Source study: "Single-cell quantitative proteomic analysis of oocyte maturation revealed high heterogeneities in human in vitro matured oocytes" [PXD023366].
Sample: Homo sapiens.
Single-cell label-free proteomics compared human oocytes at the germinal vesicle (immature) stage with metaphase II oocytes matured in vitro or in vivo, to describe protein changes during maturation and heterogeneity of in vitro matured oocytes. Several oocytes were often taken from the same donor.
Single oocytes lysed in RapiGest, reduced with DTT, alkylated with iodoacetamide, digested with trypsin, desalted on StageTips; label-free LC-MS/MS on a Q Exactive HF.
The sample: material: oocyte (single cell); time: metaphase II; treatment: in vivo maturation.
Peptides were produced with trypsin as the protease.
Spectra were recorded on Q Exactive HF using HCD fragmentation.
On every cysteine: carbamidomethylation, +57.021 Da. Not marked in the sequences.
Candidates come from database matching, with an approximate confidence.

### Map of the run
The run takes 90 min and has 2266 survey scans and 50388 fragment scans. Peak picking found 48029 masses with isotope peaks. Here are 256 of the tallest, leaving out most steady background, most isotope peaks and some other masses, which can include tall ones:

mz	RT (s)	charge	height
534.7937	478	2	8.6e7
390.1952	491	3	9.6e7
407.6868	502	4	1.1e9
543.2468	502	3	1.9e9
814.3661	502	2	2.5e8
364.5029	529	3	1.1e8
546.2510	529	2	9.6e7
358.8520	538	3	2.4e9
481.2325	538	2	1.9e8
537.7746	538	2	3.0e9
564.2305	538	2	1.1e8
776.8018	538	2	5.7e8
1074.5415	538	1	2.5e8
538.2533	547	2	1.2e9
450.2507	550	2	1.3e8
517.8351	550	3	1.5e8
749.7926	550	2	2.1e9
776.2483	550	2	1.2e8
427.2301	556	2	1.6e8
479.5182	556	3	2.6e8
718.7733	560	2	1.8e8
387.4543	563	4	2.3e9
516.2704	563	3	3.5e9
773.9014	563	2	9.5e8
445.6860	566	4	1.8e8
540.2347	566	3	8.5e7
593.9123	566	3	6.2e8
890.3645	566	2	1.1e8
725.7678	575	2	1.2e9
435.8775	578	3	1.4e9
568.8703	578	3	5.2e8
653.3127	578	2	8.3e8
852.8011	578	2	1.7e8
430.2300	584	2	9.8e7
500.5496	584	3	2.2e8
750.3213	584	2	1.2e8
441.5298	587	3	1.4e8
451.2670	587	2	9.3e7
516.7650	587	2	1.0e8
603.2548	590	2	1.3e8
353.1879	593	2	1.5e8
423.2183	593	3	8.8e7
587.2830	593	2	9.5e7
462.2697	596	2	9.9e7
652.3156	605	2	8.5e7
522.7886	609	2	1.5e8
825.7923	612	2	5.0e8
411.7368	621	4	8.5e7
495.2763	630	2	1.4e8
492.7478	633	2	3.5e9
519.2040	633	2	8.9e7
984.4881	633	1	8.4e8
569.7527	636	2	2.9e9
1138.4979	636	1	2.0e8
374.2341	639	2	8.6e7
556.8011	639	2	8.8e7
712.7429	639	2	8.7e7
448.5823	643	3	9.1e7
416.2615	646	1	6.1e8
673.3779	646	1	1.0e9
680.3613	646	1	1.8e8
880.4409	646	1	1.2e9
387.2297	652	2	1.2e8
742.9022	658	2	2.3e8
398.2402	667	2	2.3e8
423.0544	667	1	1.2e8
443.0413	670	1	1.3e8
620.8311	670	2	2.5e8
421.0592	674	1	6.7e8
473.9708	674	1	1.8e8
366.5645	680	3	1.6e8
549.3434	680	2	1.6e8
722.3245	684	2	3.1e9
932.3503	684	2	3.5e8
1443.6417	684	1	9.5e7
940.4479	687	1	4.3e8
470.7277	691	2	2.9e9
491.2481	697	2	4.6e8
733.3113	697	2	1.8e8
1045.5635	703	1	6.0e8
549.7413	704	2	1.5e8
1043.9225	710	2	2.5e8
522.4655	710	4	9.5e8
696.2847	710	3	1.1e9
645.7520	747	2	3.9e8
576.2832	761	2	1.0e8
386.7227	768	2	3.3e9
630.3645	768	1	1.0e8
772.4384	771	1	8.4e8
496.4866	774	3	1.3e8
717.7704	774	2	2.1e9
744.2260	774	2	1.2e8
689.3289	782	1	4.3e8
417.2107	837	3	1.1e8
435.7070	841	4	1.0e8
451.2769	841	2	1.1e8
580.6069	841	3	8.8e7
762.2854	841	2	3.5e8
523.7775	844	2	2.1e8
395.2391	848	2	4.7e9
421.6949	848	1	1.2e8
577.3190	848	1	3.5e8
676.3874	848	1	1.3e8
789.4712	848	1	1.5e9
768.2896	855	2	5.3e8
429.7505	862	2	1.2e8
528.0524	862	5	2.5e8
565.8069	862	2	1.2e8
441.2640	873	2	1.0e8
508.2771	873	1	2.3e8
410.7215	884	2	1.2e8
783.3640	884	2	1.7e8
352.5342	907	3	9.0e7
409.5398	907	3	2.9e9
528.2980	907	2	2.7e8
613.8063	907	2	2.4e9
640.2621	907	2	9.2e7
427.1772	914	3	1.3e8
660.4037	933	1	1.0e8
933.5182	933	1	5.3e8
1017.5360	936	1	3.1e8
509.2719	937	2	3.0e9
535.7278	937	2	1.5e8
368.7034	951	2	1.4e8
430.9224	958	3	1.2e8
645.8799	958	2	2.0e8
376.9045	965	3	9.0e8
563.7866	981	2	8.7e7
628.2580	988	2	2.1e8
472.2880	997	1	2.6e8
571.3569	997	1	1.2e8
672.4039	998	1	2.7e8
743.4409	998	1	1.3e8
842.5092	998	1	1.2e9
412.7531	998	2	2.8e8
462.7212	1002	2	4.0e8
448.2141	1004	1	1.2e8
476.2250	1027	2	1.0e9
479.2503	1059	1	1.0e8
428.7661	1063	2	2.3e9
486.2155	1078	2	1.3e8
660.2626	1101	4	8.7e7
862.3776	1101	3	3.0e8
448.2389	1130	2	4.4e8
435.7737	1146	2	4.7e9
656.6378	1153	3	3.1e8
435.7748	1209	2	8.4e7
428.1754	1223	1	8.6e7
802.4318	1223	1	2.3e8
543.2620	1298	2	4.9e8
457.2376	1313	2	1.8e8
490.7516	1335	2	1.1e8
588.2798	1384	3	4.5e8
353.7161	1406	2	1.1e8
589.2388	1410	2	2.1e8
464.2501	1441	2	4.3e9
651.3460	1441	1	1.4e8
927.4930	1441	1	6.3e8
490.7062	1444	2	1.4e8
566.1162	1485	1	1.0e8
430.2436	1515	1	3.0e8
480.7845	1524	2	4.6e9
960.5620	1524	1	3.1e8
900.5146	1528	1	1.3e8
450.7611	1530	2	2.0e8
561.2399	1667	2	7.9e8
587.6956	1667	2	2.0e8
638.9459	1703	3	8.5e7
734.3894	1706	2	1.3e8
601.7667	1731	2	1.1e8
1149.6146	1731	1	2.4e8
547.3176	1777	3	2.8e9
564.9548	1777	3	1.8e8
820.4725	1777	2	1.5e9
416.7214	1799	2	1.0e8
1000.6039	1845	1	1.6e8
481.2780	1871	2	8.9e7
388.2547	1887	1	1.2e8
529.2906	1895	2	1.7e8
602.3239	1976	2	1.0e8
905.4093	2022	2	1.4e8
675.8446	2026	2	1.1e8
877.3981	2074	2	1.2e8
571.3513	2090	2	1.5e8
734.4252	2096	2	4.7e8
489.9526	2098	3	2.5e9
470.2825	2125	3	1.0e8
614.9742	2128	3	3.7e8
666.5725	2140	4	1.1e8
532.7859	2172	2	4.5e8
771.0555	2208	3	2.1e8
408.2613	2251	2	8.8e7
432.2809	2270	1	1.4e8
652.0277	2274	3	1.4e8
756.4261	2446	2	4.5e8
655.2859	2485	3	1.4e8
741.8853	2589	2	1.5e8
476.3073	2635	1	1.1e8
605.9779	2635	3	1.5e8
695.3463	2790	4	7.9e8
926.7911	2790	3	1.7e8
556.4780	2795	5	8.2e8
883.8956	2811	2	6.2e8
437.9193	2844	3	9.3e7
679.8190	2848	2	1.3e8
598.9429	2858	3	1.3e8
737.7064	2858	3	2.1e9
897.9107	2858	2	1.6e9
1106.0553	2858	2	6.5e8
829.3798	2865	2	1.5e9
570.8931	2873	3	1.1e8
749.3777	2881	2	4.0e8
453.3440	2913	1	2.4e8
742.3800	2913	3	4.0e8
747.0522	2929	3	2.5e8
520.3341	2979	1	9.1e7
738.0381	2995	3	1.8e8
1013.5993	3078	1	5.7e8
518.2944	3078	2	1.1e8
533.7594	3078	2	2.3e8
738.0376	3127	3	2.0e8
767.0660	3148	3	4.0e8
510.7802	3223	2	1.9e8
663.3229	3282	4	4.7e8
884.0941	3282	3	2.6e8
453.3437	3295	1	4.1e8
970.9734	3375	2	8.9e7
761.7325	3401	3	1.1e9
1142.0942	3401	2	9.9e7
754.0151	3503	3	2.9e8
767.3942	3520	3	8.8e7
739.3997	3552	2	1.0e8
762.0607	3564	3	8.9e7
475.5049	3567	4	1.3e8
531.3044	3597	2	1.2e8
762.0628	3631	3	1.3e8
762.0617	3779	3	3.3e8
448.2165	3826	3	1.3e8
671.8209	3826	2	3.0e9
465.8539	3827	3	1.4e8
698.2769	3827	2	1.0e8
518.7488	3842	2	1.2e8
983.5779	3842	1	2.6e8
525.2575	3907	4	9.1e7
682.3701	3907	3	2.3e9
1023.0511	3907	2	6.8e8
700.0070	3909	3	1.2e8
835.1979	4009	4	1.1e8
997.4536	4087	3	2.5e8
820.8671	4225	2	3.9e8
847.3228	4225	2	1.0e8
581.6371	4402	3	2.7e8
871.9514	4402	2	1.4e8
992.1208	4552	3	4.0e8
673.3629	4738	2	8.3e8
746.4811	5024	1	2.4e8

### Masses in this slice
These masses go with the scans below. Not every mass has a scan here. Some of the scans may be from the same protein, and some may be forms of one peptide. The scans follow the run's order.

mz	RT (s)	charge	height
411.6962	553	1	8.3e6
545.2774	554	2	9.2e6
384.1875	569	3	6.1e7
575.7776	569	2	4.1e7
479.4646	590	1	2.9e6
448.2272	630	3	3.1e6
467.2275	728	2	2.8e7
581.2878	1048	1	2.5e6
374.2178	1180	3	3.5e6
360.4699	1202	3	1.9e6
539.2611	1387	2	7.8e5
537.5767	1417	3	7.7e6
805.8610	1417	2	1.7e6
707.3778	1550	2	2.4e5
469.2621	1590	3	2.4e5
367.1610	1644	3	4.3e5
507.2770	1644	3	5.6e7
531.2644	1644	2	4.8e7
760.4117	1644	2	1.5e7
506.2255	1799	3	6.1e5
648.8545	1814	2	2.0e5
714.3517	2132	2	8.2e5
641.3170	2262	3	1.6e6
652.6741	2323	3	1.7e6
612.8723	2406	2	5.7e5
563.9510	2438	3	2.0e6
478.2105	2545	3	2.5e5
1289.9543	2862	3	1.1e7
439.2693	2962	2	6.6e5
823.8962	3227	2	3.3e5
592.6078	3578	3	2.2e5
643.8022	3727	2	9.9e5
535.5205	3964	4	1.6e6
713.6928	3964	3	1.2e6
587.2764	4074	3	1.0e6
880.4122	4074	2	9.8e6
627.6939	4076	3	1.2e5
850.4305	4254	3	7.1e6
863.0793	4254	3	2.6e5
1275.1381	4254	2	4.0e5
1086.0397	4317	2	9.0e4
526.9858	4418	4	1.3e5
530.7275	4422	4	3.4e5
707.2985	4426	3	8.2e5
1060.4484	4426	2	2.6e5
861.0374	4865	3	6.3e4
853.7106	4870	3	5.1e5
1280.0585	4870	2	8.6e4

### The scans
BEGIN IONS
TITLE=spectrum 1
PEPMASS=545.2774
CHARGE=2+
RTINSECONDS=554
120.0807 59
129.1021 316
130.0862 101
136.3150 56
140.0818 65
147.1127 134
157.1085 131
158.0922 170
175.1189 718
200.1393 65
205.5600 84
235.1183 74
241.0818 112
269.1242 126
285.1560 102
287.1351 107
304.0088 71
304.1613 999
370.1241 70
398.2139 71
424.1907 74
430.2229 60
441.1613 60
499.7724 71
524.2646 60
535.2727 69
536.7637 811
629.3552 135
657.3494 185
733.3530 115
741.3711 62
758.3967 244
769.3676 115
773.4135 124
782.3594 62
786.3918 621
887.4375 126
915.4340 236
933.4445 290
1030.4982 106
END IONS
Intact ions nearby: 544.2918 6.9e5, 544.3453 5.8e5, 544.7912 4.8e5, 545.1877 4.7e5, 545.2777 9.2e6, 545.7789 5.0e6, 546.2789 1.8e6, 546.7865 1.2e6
Rank 1: RCLNLEER
Chance of being right: 0.99
Labelled peaks:
- y1-H2O, 157.11
- y1-NH3, 158.09
- y1, 175.12
- y2-NH3, 287.14
- y2, 304.16
- b3, 430.22
- precursor-NH3^2+, 536.76
- a5, 629.36
- b5, 657.35
- a6, 758.40
- b6-NH3, 769.37
- y6, 773.41
- b6, 786.39
- a7, 887.44
- b7, 915.43
- y7, 933.44

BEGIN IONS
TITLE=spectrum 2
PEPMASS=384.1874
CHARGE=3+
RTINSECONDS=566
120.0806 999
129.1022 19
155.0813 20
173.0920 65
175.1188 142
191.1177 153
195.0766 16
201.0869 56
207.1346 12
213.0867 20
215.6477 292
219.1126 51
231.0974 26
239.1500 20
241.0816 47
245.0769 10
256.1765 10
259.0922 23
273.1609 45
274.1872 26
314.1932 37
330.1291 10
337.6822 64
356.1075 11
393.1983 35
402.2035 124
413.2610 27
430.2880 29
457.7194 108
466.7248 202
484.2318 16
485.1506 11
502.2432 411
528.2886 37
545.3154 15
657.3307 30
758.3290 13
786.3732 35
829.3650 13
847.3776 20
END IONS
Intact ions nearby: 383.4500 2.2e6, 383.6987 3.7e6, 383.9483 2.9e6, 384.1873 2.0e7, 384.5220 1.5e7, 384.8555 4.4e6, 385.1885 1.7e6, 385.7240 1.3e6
Rank 1: FAEEEDVRR
Chance of being right: 0.99
Labelled peaks:
- Imm-F, 120.08
- int(AE-CO), 173.09
- y1, 175.12
- a2, 191.12
- int(AE), 201.09
- y3-NH3^2+, 207.13
- y3^2+, 215.65
- b2, 219.11
- int(EE-CO), 231.10
- int(EE-H2O), 241.08
- int(ED), 245.08
- int(VR), 256.18
- int(EE), 259.09
- y4^2+, 273.16
- y2-NH3, 314.19
- int(AEE), 330.13
- y5^2+, 337.68
- y6-H2O^2+, 393.20
- y6^2+, 402.20
- y3-NH3, 413.26
- y3, 430.29
- y7-H2O^2+, 457.72
- y7^2+, 466.72
- y8^2+, 502.24
- y4-NH3, 528.29
- y4, 545.32
- y5-NH3, 657.33
- y6-NH3, 786.37

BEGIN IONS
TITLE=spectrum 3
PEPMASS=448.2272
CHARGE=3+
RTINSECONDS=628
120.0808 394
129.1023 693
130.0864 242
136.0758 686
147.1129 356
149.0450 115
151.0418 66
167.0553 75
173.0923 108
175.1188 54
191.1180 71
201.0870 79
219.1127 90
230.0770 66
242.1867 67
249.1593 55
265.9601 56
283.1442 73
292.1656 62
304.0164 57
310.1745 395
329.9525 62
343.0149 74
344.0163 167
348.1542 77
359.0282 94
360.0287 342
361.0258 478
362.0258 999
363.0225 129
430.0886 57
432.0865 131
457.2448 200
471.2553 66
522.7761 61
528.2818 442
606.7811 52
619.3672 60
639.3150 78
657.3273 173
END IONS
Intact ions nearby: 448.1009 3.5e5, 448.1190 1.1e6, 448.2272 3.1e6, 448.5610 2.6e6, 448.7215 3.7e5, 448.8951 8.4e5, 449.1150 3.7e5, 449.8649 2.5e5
Rank 1: LKNDNTEAFYK
Chance of being right: 0.99
Labelled peaks:
- Imm-F, 120.08
- y1-H2O, 129.10
- y1-NH3, 130.09
- Imm-Y, 136.08
- y1, 147.11
- int(EA-CO), 173.09
- int(AF-CO), 191.12
- int(EA), 201.09
- int(AF), 219.11
- int(ND), 230.08
- b2, 242.19
- y2-H2O, 292.17
- y2, 310.17
- int(EAF), 348.15
- y3, 457.24
- b4, 471.26
- y4, 528.28
- y10-NH3^2+, 606.78
- y5-H2O, 639.32
- y5, 657.33

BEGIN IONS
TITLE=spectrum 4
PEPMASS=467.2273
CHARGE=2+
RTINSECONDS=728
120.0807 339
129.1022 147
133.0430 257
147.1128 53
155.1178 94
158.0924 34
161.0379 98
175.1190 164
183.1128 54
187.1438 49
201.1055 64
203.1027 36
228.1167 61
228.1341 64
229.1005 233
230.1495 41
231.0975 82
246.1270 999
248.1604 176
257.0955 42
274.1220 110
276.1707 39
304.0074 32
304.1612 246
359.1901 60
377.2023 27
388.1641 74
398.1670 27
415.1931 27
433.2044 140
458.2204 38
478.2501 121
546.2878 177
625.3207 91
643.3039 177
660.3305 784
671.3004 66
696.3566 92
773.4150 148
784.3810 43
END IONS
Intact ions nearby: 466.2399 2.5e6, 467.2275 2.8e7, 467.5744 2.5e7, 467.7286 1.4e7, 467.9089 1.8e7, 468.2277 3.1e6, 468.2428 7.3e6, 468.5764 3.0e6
Relative to scan 1, the neutral mass is about 156.10 Da lighter. Shared peaks include scan 1's y1, y2 and y6. Shifted by that mass: that scan's b3 to 274.12 (b2 here).
Rank 1: CLNLEER
Chance of being right: 0.99
Labelled peaks:
- a1, 133.04
- y1-NH3, 158.09
- y1, 175.12
- int(LN), 228.13
- a2, 246.13
- b2, 274.12
- y2, 304.16
- b3, 388.16
- y3-H2O, 415.19
- y3, 433.20
- precursor-H2O^2+, 458.22
- y4, 546.29
- y5-NH3, 643.30
- y5, 660.33
- y6, 773.42
Probably co-isolated: FKTEAQAFTETK/3 at m/z 467.57, with y1 147.11, y2 248.16, b2 276.17, y3 377.20, y4 478.25, y5 625.32, y6 696.36

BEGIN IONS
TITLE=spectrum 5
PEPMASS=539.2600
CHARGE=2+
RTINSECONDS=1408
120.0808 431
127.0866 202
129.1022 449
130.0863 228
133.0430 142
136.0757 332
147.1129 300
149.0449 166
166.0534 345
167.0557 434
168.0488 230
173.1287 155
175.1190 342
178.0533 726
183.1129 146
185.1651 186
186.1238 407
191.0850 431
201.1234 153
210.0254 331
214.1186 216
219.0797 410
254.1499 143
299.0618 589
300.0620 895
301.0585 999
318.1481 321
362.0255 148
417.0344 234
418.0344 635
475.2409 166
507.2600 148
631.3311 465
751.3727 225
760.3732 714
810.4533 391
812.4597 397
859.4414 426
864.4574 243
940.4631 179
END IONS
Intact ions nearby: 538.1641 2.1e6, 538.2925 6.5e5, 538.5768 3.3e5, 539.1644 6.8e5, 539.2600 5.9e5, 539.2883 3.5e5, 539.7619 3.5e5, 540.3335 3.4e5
Rank 1: M[+15.9949]AVEGVWNR
Chance of being right: 0.99
Labelled peaks:
- y1, 175.12
- a2, 191.09
- b2, 219.08
- b3-CH4SO, 254.15
- b3, 318.15
- y3, 475.24
- precursor-CH4SO^2+, 507.26
- y5, 631.33
- y6, 760.37
- y7, 859.44

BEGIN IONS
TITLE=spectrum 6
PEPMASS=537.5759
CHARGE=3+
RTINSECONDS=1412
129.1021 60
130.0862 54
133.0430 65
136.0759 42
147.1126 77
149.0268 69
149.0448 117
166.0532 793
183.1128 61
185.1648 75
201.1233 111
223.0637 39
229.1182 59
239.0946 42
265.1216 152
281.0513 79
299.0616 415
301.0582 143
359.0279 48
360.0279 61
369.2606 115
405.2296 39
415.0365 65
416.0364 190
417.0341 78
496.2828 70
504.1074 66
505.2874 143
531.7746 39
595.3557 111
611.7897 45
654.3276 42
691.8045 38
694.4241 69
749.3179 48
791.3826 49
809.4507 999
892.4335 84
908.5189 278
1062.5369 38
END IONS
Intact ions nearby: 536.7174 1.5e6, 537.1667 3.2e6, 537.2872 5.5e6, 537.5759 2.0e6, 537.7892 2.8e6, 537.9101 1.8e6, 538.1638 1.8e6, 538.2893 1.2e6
Rank 1: LDCCGLTHACYLK
Chance of being right: 0.90
Labelled peaks:
- y1-H2O, 129.10
- y1-NH3, 130.09
- Imm-C(cam), 133.04
- Imm-Y, 136.08
- y1, 147.11
- a2, 201.12
- b2, 229.12
- y9^2+, 531.77
- y10^2+, 611.79
- y5, 654.33
- y11^2+, 691.80
- y12^2+, 749.32
- y6, 791.38
- y7, 892.43
- y9, 1062.54

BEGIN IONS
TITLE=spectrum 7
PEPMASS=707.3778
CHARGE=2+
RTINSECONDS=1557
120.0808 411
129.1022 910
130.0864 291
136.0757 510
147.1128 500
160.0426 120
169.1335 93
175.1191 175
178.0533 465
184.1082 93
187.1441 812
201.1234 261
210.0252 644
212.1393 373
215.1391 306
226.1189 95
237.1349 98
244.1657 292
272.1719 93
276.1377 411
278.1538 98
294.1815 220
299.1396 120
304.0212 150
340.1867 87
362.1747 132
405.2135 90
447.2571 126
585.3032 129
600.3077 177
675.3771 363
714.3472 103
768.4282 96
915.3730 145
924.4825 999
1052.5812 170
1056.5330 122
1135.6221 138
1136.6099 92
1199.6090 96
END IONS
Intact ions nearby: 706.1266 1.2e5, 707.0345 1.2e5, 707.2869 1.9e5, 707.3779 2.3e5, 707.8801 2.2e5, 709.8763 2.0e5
Rank 1: TIM[+15.9949]KPLEYQFK
Chance of being right: 0.99
Labelled peaks:
- Imm-F, 120.08
- y1-H2O, 129.10
- y1-NH3, 130.09
- Imm-Y, 136.08
- y1, 147.11
- a2, 187.14
- b2, 215.14
- int(M[+15.9949]K), 276.14
- y2, 294.18
- int(PLE), 340.19
- b3, 362.17
- y3-NH3, 405.21
- y4, 585.30
- y9^2+, 600.31
- precursor-CH4SO^2+, 675.38
- y5, 714.35
- y7, 924.48
- y8, 1052.58
- y9-CH4SO, 1135.62
- y9, 1199.61

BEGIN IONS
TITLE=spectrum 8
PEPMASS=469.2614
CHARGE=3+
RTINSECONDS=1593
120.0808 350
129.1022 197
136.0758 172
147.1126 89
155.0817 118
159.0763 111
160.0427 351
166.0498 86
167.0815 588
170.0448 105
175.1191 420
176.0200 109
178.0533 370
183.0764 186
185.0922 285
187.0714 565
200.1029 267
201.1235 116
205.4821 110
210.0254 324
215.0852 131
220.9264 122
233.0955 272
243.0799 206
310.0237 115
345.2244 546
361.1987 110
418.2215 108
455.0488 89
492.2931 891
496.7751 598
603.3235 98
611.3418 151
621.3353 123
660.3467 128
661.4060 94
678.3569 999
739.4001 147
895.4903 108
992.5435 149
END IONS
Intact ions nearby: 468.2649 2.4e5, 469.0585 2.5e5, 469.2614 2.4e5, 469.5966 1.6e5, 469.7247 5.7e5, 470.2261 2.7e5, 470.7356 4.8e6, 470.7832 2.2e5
Rank 1: AQITPGVQHLWR
Chance of being right: 0.99
Labelled peaks:
- y1, 175.12
- b2-NH3, 183.08
- b2, 200.10
- y2, 361.20
- y8^2+, 496.78
- y4, 611.34
- y5, 739.40
- y7, 895.49
- y8, 992.54

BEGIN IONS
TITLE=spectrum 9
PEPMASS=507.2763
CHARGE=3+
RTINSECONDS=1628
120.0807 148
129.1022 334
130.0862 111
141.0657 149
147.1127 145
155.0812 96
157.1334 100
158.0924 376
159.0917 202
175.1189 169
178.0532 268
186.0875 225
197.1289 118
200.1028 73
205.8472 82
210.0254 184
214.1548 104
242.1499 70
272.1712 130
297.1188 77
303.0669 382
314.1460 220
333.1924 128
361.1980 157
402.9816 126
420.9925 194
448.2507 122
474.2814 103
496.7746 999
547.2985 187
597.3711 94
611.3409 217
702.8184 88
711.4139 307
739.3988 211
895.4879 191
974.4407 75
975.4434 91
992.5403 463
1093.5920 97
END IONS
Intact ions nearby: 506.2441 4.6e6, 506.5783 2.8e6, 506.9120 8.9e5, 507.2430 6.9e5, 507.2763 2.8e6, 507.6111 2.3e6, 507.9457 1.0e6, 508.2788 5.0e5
Compared with scan 8, the neutral mass is about 114.04 Da heavier. Shared peaks include that scan's y1, y2, y4, y5, y7, y8 and y8^2+. Moved by the same mass: scan 8's b2 to 314.15 (b3 here).
Rank 1: NAQITPGVQHLWR
Chance of being right: 0.99
Labelled peaks:
- int(PG), 155.08
- a2, 158.09
- Imm-W, 159.09
- y1, 175.12
- b2, 186.09
- int(AQ), 200.10
- int(QI-CO), 214.15
- int(QI), 242.15
- b3-NH3, 297.12
- b3, 314.15
- y2, 361.20
- y7^2+, 448.25
- y3, 474.28
- y8^2+, 496.77
- y9^2+, 547.30
- y4, 611.34
- y5, 739.40
- y7, 895.49
- y8, 992.54
- y9, 1093.59

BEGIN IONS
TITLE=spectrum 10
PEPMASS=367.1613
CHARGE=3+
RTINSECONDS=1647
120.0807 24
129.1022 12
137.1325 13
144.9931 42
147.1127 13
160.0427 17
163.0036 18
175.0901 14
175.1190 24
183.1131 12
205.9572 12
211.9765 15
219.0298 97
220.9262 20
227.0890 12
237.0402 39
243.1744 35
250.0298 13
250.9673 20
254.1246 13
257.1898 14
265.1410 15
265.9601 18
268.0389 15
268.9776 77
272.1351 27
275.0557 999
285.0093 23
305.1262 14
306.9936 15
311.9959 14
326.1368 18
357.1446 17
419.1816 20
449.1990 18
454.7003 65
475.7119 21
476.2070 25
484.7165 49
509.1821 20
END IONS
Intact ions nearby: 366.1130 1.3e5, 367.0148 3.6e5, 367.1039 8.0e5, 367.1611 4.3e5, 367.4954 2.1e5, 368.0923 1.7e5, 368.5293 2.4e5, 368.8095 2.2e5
Rank 1: MAVEGVWNR with a calcium ion in place of two protons (+37.947 Da); the site is not settled
Chance of being right: 0.30
Labelled peaks:
- a2, 175.09
- y1, 175.12
- y2-NH3, 272.14
- y7^2+, 449.20
- y8-H2O^2+, 475.71
- y8-NH3^2+, 476.21
- y8^2+, 484.72

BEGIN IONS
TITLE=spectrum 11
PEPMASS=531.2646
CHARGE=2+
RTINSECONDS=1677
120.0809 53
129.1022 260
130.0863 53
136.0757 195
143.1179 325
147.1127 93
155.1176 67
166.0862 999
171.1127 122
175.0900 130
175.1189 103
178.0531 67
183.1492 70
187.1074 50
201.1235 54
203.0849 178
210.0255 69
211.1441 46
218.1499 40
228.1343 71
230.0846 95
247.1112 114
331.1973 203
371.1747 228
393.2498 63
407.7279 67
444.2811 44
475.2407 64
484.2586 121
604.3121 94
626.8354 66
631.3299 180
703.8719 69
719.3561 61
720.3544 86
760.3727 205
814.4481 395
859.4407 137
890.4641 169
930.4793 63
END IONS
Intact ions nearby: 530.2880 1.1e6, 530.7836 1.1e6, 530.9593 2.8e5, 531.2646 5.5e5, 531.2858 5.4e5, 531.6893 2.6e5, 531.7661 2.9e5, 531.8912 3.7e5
Against scan 5, this peptide measures about 15.99 Da lighter. Shared peaks include that scan's y1, y3, y5, y6 and y7. Shifted by that mass: that scan's b2 to 203.08.
Rank 1: MAVEGVWNR
Chance of being right: 0.99
Labelled peaks:
- a2, 175.09
- y1, 175.12
- b2, 203.08
- y3, 475.24
- y5, 631.33
- y6, 760.37
- y7, 859.44
- y8, 930.48

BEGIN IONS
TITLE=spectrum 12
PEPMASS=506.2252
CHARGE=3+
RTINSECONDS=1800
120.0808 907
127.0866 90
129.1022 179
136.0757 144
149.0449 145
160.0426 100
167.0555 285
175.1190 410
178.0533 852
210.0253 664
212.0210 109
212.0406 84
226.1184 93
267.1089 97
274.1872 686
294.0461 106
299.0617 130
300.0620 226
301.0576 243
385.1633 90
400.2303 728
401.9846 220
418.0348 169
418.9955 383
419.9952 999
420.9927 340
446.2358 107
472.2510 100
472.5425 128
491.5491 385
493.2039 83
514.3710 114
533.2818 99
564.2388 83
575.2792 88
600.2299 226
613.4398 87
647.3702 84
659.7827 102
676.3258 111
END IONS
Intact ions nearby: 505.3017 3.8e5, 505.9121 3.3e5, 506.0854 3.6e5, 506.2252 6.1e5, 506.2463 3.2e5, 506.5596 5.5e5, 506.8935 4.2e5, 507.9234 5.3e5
Rank 1: TPAFAESVTEGDVR plus a calcium ion in place of two protons (+37.947 Da), site not determined
Chance of being right: 0.40
Labelled peaks:
- Imm-F, 120.08
- y1, 175.12
- y2, 274.19
- y4, 446.24
- y13^3+, 472.54
- y5, 575.28
- y12^2+, 659.78
- y6, 676.33

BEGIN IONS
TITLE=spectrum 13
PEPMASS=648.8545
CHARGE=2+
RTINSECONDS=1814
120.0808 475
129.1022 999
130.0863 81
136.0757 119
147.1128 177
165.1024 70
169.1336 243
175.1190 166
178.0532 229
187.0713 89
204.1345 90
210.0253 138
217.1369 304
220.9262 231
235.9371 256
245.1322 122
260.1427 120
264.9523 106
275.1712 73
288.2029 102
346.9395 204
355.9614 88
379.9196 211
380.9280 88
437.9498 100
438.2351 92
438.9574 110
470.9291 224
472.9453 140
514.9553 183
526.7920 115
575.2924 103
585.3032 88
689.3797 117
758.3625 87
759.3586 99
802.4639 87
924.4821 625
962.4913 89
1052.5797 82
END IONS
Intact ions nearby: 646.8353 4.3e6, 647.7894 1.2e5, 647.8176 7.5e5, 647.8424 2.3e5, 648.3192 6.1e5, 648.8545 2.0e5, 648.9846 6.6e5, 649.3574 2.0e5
Against scan 7, the neutral mass is about 117.05 Da lighter. The peaks in common include scan 7's y1, y4, y7 and y8. Moved by the same mass: scan 7's b3 to 245.13 (b2 here).
Rank 1: IMKPLEYQFK
Chance of being right: 0.99
Labelled peaks:
- Imm-F, 120.08
- y1-H2O, 129.10
- y1-NH3, 130.09
- Imm-Y, 136.08
- y1, 147.11
- a2, 217.14
- b2, 245.13
- b7^2+, 438.24
- y8^2+, 526.79
- y4, 585.30
- y7, 924.48
- y8, 1052.58

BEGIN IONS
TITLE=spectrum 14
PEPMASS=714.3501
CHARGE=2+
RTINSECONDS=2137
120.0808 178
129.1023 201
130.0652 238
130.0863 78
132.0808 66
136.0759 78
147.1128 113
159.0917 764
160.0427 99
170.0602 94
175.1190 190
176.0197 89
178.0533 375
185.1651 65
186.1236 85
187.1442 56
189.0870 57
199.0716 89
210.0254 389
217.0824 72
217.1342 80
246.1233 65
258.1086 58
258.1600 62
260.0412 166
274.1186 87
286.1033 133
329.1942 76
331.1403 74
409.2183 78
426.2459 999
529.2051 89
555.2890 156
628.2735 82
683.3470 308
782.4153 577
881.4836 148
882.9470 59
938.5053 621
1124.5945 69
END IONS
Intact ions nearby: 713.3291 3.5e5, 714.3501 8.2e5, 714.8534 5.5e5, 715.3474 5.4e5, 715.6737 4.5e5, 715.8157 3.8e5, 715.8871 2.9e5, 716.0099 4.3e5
Rank 1: N[+0.9840]TSWGVVQEPPGR
Chance of being right: 0.99
Labelled peaks:
- Imm-W, 159.09
- y1, 175.12
- a2, 189.09
- b2-H2O, 199.07
- b2, 217.08
- int(SW-CO), 246.12
- int(QE), 258.11
- int(SW), 274.12
- b3-H2O, 286.10
- y3, 329.19
- int(SWG), 331.14
- y4-NH3, 409.22
- y4, 426.25
- b5-H2O, 529.21
- y5, 555.29
- b6-H2O, 628.27
- y6, 683.35
- y7, 782.42
- y8, 881.48
- y9, 938.51
- y10, 1124.59

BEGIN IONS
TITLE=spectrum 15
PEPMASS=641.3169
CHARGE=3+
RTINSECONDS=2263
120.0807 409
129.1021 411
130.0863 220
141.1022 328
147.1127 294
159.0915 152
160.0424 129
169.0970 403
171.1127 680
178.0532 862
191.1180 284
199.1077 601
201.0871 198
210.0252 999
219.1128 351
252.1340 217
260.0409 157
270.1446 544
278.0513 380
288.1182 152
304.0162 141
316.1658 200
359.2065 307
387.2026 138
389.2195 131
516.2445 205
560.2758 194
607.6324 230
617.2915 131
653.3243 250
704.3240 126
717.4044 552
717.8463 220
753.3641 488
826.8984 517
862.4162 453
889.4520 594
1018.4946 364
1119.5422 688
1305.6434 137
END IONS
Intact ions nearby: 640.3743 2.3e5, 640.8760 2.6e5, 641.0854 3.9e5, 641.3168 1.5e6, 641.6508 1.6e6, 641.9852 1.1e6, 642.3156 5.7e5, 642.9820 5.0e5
Rank 1: TPAFAESVTEGDVRWEK
Chance of being right: 0.99
Labelled peaks:
- Imm-F, 120.08
- y1-H2O, 129.10
- y1-NH3, 130.09
- int(PA-CO), 141.10
- y1, 147.11
- Imm-W, 159.09
- int(PA), 169.10
- a2, 171.11
- int(AF-CO), 191.12
- b2, 199.11
- int(AE), 201.09
- int(AF), 219.11
- b3-H2O, 252.13
- b3, 270.14
- int(AES), 288.12
- int(PAF), 316.17
- y5^2+, 359.21
- int(PAFA), 387.20
- int(PAFAE), 516.24
- y9^2+, 560.28
- y16^3+, 607.63
- b6, 617.29
- y11^2+, 653.32
- b7, 704.32
- y5, 717.40
- y12^2+, 717.85
- y13^2+, 753.36
- y14^2+, 826.90
- y15^2+, 862.42
- y7, 889.45
- y8, 1018.49
- y9, 1119.54
- y11, 1305.64

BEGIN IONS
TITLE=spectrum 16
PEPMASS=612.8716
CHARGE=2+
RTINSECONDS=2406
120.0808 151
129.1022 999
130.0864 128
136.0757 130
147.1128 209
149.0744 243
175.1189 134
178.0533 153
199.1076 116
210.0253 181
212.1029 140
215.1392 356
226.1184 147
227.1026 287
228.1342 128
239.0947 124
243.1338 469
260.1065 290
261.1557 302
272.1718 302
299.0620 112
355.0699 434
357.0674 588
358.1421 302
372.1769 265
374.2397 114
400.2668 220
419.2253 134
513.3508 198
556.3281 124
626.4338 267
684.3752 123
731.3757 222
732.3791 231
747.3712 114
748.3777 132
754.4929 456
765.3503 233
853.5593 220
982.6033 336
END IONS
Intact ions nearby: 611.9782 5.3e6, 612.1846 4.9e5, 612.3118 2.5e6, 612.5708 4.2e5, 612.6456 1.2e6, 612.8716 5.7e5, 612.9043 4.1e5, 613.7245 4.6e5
Rank 1: LEEVQLLKPR
Chance of being right: 0.99
Labelled peaks:
- y1, 175.12
- a2, 215.14
- b2, 243.13
- y2, 272.17
- b3, 372.18
- y3, 400.27
- y4, 513.35
- y9^2+, 556.33
- y5, 626.43
- y6, 754.49
- y7, 853.56
- y8, 982.60

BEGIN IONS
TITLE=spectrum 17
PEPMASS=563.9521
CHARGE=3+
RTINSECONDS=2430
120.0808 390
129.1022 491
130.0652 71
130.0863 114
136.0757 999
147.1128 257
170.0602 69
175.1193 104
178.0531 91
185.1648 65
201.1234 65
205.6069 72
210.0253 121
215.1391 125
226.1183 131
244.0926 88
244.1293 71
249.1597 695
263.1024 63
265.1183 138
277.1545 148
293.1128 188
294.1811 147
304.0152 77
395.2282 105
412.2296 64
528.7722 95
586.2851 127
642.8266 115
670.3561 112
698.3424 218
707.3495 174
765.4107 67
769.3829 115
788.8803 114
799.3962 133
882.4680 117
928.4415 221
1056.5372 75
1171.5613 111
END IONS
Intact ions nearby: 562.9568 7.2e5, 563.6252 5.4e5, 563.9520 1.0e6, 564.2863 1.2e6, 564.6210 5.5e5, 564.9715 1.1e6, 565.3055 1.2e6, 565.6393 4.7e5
Rank 1: LYELDKEEFQTFK
Chance of being right: 0.99
Labelled peaks:
- Imm-F, 120.08
- y1-H2O, 129.10
- y1-NH3, 130.09
- Imm-Y, 136.08
- y1, 147.11
- int(DK), 244.13
- a2, 249.16
- int(YE-CO), 265.12
- b2, 277.15
- int(YE), 293.11
- y2, 294.18
- y3, 395.23
- y8^2+, 528.77
- y9^2+, 586.29
- y10^2+, 642.83
- y5, 670.36
- y11-H2O^2+, 698.34
- y11^2+, 707.35
- y12^2+, 788.88
- y6, 799.40
- y7, 928.44
- y8, 1056.54
- y9, 1171.56

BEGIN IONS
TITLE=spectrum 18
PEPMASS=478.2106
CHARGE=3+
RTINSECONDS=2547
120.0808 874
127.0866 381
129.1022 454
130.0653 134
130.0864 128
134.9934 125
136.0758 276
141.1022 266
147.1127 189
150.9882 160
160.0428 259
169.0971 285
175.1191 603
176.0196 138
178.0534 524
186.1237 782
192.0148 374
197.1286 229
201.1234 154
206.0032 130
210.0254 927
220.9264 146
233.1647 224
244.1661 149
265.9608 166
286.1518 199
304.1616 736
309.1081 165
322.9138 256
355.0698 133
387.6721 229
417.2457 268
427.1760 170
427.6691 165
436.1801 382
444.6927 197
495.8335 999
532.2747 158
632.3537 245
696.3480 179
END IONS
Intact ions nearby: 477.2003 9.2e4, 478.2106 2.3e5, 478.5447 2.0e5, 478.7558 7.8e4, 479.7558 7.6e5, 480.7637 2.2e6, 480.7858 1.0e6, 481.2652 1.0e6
Rank 1: NVEAMNFADIER with an aluminium ion in place of three protons (+23.958 Da) (unlocalised)
Chance of being right: 0.40
Labelled peaks:
- Imm-F, 120.08
- y1, 175.12
- a2, 186.12
- y2-H2O, 286.15
- y2, 304.16
- y6^2+, 387.67
- y3, 417.25
- y7-NH3^2+, 436.18
- y7^2+, 444.69

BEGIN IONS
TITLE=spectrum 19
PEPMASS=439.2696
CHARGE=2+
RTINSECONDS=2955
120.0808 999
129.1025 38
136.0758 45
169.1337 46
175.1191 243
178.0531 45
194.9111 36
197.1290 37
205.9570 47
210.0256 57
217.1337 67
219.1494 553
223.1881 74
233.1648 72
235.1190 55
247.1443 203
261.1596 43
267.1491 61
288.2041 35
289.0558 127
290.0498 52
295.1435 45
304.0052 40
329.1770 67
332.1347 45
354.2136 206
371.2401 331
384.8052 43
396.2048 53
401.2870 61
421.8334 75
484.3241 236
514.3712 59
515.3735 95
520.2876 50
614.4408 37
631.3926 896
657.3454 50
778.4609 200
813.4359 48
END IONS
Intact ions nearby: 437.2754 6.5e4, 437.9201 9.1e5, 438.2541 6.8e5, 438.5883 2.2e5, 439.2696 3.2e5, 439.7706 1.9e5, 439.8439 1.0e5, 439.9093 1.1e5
Rank 1: VFFLPVR
Chance of being right: 0.99
Labelled peaks:
- Imm-F, 120.08
- int(PV-CO), 169.13
- y1, 175.12
- int(PV), 197.13
- a2, 219.15
- int(FL-CO), 233.16
- b2, 247.14
- int(FL), 261.16
- int(FF-CO), 267.15
- int(FF), 295.14
- y3-NH3, 354.21
- y3, 371.24
- y4, 484.32
- y5, 631.39
- y6, 778.46

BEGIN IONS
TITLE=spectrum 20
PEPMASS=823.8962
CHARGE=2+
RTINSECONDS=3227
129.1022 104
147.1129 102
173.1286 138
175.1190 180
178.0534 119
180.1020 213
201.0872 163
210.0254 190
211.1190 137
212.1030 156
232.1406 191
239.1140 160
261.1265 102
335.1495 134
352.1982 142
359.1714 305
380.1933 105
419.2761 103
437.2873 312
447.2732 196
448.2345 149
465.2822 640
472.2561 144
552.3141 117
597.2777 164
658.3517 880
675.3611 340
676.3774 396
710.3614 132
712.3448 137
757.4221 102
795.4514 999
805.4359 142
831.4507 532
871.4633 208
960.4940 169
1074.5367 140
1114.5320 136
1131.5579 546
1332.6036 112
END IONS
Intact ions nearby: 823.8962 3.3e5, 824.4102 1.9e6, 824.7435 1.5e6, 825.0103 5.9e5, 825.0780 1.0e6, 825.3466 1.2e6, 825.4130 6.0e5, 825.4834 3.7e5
Rank 1: SNNSLGNEGVNLLCR
Chance of being right: 0.99
Labelled peaks:
- y1, 175.12
- y2, 335.15
- y3, 448.23
- y5, 675.36
- y7, 831.45
- y8, 960.49
- y9, 1074.54
- y10-NH3, 1114.53
- y10, 1131.56

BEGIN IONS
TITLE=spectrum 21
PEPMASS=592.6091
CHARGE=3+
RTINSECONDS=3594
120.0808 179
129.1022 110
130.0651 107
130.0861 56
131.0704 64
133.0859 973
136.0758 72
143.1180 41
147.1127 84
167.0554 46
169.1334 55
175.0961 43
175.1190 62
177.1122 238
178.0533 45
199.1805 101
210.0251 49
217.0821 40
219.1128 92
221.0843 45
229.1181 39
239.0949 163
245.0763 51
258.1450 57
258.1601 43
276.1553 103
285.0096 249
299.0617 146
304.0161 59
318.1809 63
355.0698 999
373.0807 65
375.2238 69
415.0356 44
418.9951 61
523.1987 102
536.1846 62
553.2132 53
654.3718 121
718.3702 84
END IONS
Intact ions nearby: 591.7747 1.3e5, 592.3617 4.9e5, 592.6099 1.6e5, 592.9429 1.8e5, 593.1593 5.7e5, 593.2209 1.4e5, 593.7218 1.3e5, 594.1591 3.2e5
Rank 1: DESAEACPVVPLWM[+15.9949]R
Chance of being right: 0.60
Labelled peaks:
- y1, 175.12
- a2, 217.08
- b2, 245.08
- y5-CH4SO, 654.37
- y5, 718.37

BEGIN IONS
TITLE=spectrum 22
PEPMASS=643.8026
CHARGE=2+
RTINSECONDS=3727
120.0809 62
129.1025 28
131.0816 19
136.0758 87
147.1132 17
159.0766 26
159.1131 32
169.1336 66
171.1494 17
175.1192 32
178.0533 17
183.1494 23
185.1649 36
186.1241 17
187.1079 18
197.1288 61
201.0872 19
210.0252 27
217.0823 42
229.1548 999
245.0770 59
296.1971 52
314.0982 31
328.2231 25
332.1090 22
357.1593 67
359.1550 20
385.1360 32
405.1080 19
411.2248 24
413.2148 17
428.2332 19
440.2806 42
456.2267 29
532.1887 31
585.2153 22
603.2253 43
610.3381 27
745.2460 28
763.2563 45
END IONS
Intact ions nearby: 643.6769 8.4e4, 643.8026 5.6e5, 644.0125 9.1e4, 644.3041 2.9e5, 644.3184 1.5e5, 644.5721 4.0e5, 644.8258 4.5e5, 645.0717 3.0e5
Rank 1: DESAEACPVVPL
Chance of being right: 0.99
Labelled peaks:
- int(SA-CO), 131.08
- int(SA), 159.08
- int(PV-CO), 169.13
- int(PV), 197.13
- int(AE), 201.09
- a2, 217.08
- y2, 229.15
- b2, 245.08
- int(PVV), 296.20
- b3-H2O, 314.10
- y3, 328.22
- b3, 332.11
- int(CPV), 357.16
- int(SAEA), 359.16
- b4-H2O, 385.14
- int(CPVV), 456.23
- b5, 532.19
- b6-H2O, 585.22
- b6, 603.23
- b7-H2O, 745.25
- b7, 763.26

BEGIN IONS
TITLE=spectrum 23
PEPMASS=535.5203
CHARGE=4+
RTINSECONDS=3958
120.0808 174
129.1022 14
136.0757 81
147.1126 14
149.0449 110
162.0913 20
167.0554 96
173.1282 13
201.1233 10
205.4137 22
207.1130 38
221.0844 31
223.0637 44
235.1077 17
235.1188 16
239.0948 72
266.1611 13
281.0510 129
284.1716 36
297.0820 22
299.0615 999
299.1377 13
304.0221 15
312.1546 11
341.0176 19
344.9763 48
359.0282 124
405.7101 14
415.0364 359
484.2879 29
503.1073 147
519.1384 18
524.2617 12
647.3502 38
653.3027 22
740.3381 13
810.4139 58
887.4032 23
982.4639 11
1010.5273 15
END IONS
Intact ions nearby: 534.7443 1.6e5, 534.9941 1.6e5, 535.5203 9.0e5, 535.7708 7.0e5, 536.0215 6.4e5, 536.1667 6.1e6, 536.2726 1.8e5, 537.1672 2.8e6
Rank 1: FSPHFAAELESIYYSLHK
Chance of being right: 0.90
Labelled peaks:
- Imm-F, 120.08
- y1-H2O, 129.10
- Imm-Y, 136.08
- y1, 147.11
- a2, 207.11
- b2, 235.11
- y2-H2O, 266.16
- y2, 284.17
- y6^2+, 405.71
- y4, 484.29
- y5, 647.35
- y6, 810.41
- b8, 887.40
- y8, 1010.53

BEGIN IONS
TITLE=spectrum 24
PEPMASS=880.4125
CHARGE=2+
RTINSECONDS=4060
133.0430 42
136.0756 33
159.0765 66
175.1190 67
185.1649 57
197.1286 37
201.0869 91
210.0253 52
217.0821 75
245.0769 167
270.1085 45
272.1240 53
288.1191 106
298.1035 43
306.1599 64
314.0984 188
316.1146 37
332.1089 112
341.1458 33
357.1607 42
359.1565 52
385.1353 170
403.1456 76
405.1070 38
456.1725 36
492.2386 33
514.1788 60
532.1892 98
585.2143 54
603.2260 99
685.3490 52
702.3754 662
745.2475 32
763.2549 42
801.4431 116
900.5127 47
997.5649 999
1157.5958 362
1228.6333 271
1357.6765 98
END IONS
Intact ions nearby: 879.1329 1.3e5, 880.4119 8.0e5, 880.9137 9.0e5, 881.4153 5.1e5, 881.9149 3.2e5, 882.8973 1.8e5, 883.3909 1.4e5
Against scan 22, this peptide measures about 473.22 Da heavier. The peaks in common include scan 22's b2, b3, b5, b6 and b7. Moved by the same mass: that scan's y2 to 702.38 (y5 here), y3 to 801.44 (y6 here).
Rank 1: DESAEACPVVPLWMR
Chance of being right: 0.99
Labelled peaks:
- Imm-C(cam), 133.04
- int(SA), 159.08
- y1, 175.12
- int(PV), 197.13
- int(AE), 201.09
- a2, 217.08
- b2, 245.08
- int(ESA-H2O), 270.11
- int(AEA), 272.12
- int(ESA), 288.12
- y2, 306.16
- b3-H2O, 314.10
- b3, 332.11
- int(CPV), 357.16
- int(SAEA), 359.16
- b4-H2O, 385.14
- b4, 403.15
- y3, 492.24
- b5-H2O, 514.18
- b5, 532.19
- b6-H2O, 585.21
- b6, 603.23
- y5-NH3, 685.35
- y5, 702.38
- b7-H2O, 745.25
- b7, 763.25
- y6, 801.44
- y7, 900.51
- y8, 997.56
- y9, 1157.60
- y10, 1228.63
- y11, 1357.68

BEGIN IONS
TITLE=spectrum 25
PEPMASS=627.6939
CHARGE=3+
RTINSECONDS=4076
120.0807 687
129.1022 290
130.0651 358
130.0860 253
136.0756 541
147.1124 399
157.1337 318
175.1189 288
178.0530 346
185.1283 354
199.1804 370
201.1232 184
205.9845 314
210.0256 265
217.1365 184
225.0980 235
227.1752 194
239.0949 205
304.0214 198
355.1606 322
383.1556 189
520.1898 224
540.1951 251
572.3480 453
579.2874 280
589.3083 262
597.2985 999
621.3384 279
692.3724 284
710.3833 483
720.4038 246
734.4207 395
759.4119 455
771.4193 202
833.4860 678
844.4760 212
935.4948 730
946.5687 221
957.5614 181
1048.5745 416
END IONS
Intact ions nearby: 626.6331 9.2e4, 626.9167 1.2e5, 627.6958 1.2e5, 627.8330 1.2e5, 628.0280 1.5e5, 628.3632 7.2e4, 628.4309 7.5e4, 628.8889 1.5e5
Rank 1: no confident match

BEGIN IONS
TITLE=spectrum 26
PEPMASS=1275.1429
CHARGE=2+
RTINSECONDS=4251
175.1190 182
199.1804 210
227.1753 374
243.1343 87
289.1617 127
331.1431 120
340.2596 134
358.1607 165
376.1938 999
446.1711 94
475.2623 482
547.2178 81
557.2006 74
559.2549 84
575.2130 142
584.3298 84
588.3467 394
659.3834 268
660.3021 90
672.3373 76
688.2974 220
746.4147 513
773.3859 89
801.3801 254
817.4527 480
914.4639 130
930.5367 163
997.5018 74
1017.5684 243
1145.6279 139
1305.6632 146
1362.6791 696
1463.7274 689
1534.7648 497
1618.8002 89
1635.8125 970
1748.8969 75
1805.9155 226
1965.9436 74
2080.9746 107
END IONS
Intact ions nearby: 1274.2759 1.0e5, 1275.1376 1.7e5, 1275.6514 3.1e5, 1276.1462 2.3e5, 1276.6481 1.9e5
Rank 1: LILEDCGITATGCQSLASALVSNR
Chance of being right: 0.99
Labelled peaks:
- y1, 175.12
- a2, 199.18
- b2, 227.18
- int(LE), 243.13
- y2, 289.16
- int(CGI), 331.14
- b3, 340.26
- int(LED), 358.16
- y3, 376.19
- int(DCGI), 446.17
- y4, 475.26
- b5, 584.33
- y5, 588.35
- y6, 659.38
- y7, 746.41
- a7, 773.39
- b7, 801.38
- y8, 817.45
- b8, 914.46
- y9, 930.54
- b9-H2O, 997.50
- y10, 1017.57
- y11, 1145.63
- y12, 1305.66
- y13, 1362.68
- y14, 1463.73
- y15, 1534.76
- y16, 1635.81
- y17, 1748.90
- y18, 1805.92
- y19, 1965.94
- y20, 2080.97

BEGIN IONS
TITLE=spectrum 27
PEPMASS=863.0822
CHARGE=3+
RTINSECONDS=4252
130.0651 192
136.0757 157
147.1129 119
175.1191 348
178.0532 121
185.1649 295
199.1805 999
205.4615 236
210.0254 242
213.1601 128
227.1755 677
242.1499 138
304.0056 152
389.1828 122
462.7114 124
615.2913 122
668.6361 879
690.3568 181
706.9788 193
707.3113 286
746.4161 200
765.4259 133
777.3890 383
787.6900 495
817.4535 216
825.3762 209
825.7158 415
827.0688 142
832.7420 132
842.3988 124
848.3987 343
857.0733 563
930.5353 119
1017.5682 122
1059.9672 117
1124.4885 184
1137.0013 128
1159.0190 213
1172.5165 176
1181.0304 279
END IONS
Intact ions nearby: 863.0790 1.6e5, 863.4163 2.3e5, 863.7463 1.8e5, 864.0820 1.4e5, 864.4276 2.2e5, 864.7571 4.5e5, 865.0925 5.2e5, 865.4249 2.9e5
Rank 1: LILEDCGITATGCQSLASALVSNR with a potassium ion in place of a proton (+37.956 Da) (unlocalised)
Chance of being right: 0.40
Labelled peaks:
- y1, 175.12
- a2, 199.18
- b2, 227.18
- y7, 746.42
- y22^3+, 787.69
- y8, 817.45
- precursor-H2O^3+, 857.07
- y9, 930.54
- y10, 1017.57
- y20^2+, 1059.97
- y22-NH3^2+, 1172.52
- y22^2+, 1181.03

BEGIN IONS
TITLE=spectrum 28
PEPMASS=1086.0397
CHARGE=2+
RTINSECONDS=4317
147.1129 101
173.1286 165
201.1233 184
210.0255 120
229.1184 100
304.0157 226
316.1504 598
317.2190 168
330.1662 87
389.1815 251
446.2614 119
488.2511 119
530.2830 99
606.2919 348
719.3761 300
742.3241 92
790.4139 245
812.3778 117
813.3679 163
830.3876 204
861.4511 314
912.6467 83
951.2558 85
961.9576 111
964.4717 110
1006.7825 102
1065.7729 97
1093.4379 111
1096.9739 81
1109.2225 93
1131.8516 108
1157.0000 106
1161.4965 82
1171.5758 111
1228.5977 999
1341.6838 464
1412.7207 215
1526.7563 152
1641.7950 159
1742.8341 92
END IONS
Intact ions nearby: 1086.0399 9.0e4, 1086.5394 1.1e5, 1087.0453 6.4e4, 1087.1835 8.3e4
Rank 1: SLDLTDNALGD[-18.0106]GGVAALCEGLK
Chance of being right: 0.85
Labelled peaks:
- y1, 147.11
- a2, 173.13
- b2, 201.12
- int(LD), 229.12
- b3, 316.15
- y3, 317.22
- int(DLT), 330.17
- y4, 446.26
- b5, 530.28
- y5, 606.29
- y6, 719.38
- b7-NH3, 742.32
- y7, 790.41
- b8-H2O, 812.38
- b8-NH3, 813.37
- b8, 830.39
- y8, 861.45
- y12, 1171.58
- y13, 1228.60
- y14, 1341.68
- y15, 1412.72
- y16, 1526.76
- y17, 1641.80
- y18, 1742.83

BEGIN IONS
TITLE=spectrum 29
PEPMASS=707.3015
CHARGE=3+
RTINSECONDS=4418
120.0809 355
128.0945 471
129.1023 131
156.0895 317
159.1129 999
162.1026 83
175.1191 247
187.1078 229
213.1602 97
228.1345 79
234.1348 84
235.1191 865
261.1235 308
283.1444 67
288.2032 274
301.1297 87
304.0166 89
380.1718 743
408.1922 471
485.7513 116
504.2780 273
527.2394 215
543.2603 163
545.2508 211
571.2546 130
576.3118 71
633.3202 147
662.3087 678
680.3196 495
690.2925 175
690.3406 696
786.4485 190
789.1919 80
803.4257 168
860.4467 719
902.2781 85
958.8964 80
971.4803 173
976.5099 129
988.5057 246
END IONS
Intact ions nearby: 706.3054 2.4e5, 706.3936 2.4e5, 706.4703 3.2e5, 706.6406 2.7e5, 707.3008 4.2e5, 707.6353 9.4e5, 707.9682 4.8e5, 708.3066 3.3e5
Rank 1: SVFDGDDLMVQGLGESELR and an iron(III) ion in place of three protons (+52.911 Da), position not fixed by the fragments
Chance of being right: 0.90
Labelled peaks:
- Imm-F, 120.08
- a2, 159.11
- y1, 175.12
- b2, 187.11
- int(VQ), 228.13
- y2, 288.20
- y9-H2O^2+, 485.75
- y4, 504.28
- y5, 633.32
- y6, 690.34
- b7, 789.19
- y7, 803.43
- y8, 860.45
- b8, 902.28
- y9-NH3, 971.48
- y9, 988.51

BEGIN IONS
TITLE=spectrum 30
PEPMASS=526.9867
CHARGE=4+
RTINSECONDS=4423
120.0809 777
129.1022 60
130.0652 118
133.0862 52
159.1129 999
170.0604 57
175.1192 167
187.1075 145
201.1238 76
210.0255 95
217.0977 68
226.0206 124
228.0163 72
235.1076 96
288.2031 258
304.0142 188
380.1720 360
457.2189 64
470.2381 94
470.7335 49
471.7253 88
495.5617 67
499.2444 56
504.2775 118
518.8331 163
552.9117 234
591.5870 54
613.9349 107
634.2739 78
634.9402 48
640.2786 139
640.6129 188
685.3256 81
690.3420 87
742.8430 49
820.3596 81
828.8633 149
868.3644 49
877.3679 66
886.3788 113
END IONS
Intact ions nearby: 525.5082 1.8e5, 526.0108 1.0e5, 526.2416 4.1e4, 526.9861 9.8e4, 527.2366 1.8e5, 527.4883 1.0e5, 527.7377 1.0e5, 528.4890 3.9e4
Rank 1: SVFDGDDLMVQGLGESELR with a calcium ion in place of two protons (+37.947 Da); the site is not settled
Chance of being right: 0.40
Labelled peaks:
- Imm-F, 120.08
- a2, 159.11
- y1, 175.12
- b2, 187.11
- y2, 288.20
- y4, 504.28
- y6, 690.34
- y13^2+, 742.84
- y15^2+, 828.86
- y16-H2O^2+, 877.37
- y16^2+, 886.38

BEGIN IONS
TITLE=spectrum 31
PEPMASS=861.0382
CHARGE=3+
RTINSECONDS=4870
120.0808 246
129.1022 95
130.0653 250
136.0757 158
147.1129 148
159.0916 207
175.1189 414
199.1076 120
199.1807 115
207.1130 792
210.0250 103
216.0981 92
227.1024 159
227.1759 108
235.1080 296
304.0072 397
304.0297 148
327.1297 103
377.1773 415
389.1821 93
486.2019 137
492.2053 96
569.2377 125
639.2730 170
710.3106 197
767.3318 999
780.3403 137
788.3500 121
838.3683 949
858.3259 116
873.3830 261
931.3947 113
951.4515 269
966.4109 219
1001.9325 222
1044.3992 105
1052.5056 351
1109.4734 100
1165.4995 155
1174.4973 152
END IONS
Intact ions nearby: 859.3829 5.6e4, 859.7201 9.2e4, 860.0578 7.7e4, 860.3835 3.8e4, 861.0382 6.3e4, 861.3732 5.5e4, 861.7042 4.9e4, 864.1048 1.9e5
Rank 1: SFENTAADWPEMQTLAGAFDSDR with a sodium ion in place of a proton (+21.982 Da); the site is not settled
Chance of being right: 0.90
Labelled peaks:
- Imm-F, 120.08
- Imm-W, 159.09
- y1, 175.12
- a2, 207.11
- int(NT), 216.10
- b2, 235.11
- y3, 377.18
- y4, 492.21
- y5, 639.27
- y6, 710.31
- y7, 767.33
- y14^2+, 780.34
- y8, 838.37
- y15^2+, 873.38
- y9, 951.45
- y17^2+, 966.41
- y18^2+, 1001.93
- y10, 1052.51
- y20^2+, 1109.47

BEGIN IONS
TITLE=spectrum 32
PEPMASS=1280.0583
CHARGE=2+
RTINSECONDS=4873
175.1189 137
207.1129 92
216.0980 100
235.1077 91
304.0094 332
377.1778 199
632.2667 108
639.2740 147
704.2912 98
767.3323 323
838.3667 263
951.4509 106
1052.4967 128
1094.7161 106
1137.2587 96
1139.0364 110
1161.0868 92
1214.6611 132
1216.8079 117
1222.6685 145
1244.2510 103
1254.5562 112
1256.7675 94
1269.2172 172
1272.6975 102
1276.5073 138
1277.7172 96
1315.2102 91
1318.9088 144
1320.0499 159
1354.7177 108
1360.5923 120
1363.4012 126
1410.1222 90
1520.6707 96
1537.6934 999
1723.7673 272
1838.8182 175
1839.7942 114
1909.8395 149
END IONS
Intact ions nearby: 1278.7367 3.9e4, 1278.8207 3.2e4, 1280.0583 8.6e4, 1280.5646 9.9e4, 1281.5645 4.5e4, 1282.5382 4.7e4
Compared with scan 31, this peptide measures about 21.99 Da lighter. Recurring here: that scan's b2, y1, y3, y5, y7, y8, y9 and y10.
Rank 1: SFENTAADWPEMQTLAGAFDSDR
Chance of being right: 0.99
Labelled peaks:
- y1, 175.12
- a2, 207.11
- int(NT), 216.10
- b2, 235.11
- y3, 377.18
- b6-H2O, 632.27
- y5, 639.27
- b7-NH3, 704.29
- y7, 767.33
- y8, 838.37
- y9, 951.45
- y10, 1052.50
- y14-NH3, 1520.67
- y14, 1537.69
- y15, 1723.77
- y17, 1909.84

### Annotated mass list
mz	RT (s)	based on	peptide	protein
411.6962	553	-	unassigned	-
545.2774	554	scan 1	RCLNLEER	NLRP5
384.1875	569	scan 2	FAEEEDVRR	NLRP5
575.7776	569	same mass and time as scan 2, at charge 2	FAEEEDVRR	NLRP5
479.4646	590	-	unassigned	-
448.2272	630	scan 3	LKNDNTEAFYK	DNAJC3
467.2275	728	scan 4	CLNLEER	NLRP5
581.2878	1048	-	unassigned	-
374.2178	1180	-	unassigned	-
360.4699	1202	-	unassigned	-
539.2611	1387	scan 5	M[+15.9949]AVEGVWNR	NLRP5
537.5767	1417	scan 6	LDCCGLTHACYLK	NLRP5
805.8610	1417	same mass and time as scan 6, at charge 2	LDCCGLTHACYLK	NLRP5
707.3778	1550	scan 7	TIM[+15.9949]KPLEYQFK	TLE6
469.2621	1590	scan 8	AQITPGVQHLWR	NLRP5
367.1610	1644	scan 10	MAVEGVWNR with a calcium ion in place of two protons (+37.947 Da); the site is not settled (only a guess)	NLRP5, if the peptide is right
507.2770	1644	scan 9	NAQITPGVQHLWR	NLRP5
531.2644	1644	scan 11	MAVEGVWNR	NLRP5
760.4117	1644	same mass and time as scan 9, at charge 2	NAQITPGVQHLWR	NLRP5
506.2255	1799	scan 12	TPAFAESVTEGDVR + a calcium ion in place of two protons (+37.947 Da) (site open) (only a guess)	DLST, if the peptide is right
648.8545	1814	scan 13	IMKPLEYQFK	TLE6
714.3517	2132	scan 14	N[+0.9840]TSWGVVQEPPGR	TLE6
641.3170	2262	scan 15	TPAFAESVTEGDVRWEK	DLST
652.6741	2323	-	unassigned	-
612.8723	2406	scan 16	LEEVQLLKPR	NLRP5
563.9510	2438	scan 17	LYELDKEEFQTFK	NLRP5
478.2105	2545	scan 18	NVEAMNFADIER with an aluminium ion in place of three protons (+23.958 Da) (unlocalised) (only a guess)	DLST, if the peptide is right
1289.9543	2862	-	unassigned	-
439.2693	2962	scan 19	VFFLPVR	NLRP5
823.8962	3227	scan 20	SNNSLGNEGVNLLCR	NLRP5
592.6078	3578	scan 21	DESAEACPVVPLWM[+15.9949]R (uncertain)	NLRP5, if the peptide is right
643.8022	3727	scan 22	DESAEACPVVPL	NLRP5
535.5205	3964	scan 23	FSPHFAAELESIYYSLHK	TLE6
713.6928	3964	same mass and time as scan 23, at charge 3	FSPHFAAELESIYYSLHK	TLE6
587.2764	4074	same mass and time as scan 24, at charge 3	DESAEACPVVPLWMR	NLRP5
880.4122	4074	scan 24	DESAEACPVVPLWMR	NLRP5
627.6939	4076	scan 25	unassigned	-
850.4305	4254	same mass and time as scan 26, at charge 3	LILEDCGITATGCQSLASALVSNR	NLRP5
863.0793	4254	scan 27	LILEDCGITATGCQSLASALVSNR, carrying a potassium ion in place of a proton (+37.956 Da) at an undetermined site (only a guess)	NLRP5, if the peptide is right
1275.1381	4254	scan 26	LILEDCGITATGCQSLASALVSNR	NLRP5
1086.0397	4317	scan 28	SLDLTDNALGD[-18.0106]GGVAALCEGLK	NLRP5
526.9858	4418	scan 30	SVFDGDDLMVQGLGESELR plus a calcium ion in place of two protons (+37.947 Da), site not determined (only a guess)	NLRP5, if the peptide is right
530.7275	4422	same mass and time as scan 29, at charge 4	SVFDGDDLMVQGLGESELR and an iron(III) ion in place of three protons (+52.911 Da), position not fixed by the fragments	NLRP5
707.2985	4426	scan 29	SVFDGDDLMVQGLGESELR and an iron(III) ion in place of three protons (+52.911 Da), position not fixed by the fragments	NLRP5
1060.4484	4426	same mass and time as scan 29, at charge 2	SVFDGDDLMVQGLGESELR with an iron(III) ion in place of three protons (+52.911 Da) (unlocalised)	NLRP5
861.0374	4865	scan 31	SFENTAADWPEMQTLAGAFDSDR with a sodium ion in place of a proton (+21.982 Da); the site is not settled	NLRP5
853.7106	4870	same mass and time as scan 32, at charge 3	SFENTAADWPEMQTLAGAFDSDR	NLRP5
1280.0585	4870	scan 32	SFENTAADWPEMQTLAGAFDSDR	NLRP5

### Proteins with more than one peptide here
- Scans 1, 2, 4, 5, 6, 8, 9, 11, 16, 17, 19, 20, 22, 24, 26, 28, 29, 31 and 32: 17 peptides of NACHT, LRR and PYD domains-containing protein 5 (NLRP5, P59047). These scans cover residues 69-81, 243-274, 316-322, 518-525, 534-542, 544-562, 747-761, 819-831, 873-885, 928-951, 959-973, 1069-1090 and 1171-1180 of its 1200 residues. Scans 10, 21, 27 and 30 may belong here too.
- Scans 7, 13, 14 and 23: 4 peptides of Transducin-like enhancer protein 6 (TLE6, Q9H808). These scans cover residues 46-63, 227-239 and 450-460 of its 572 residues.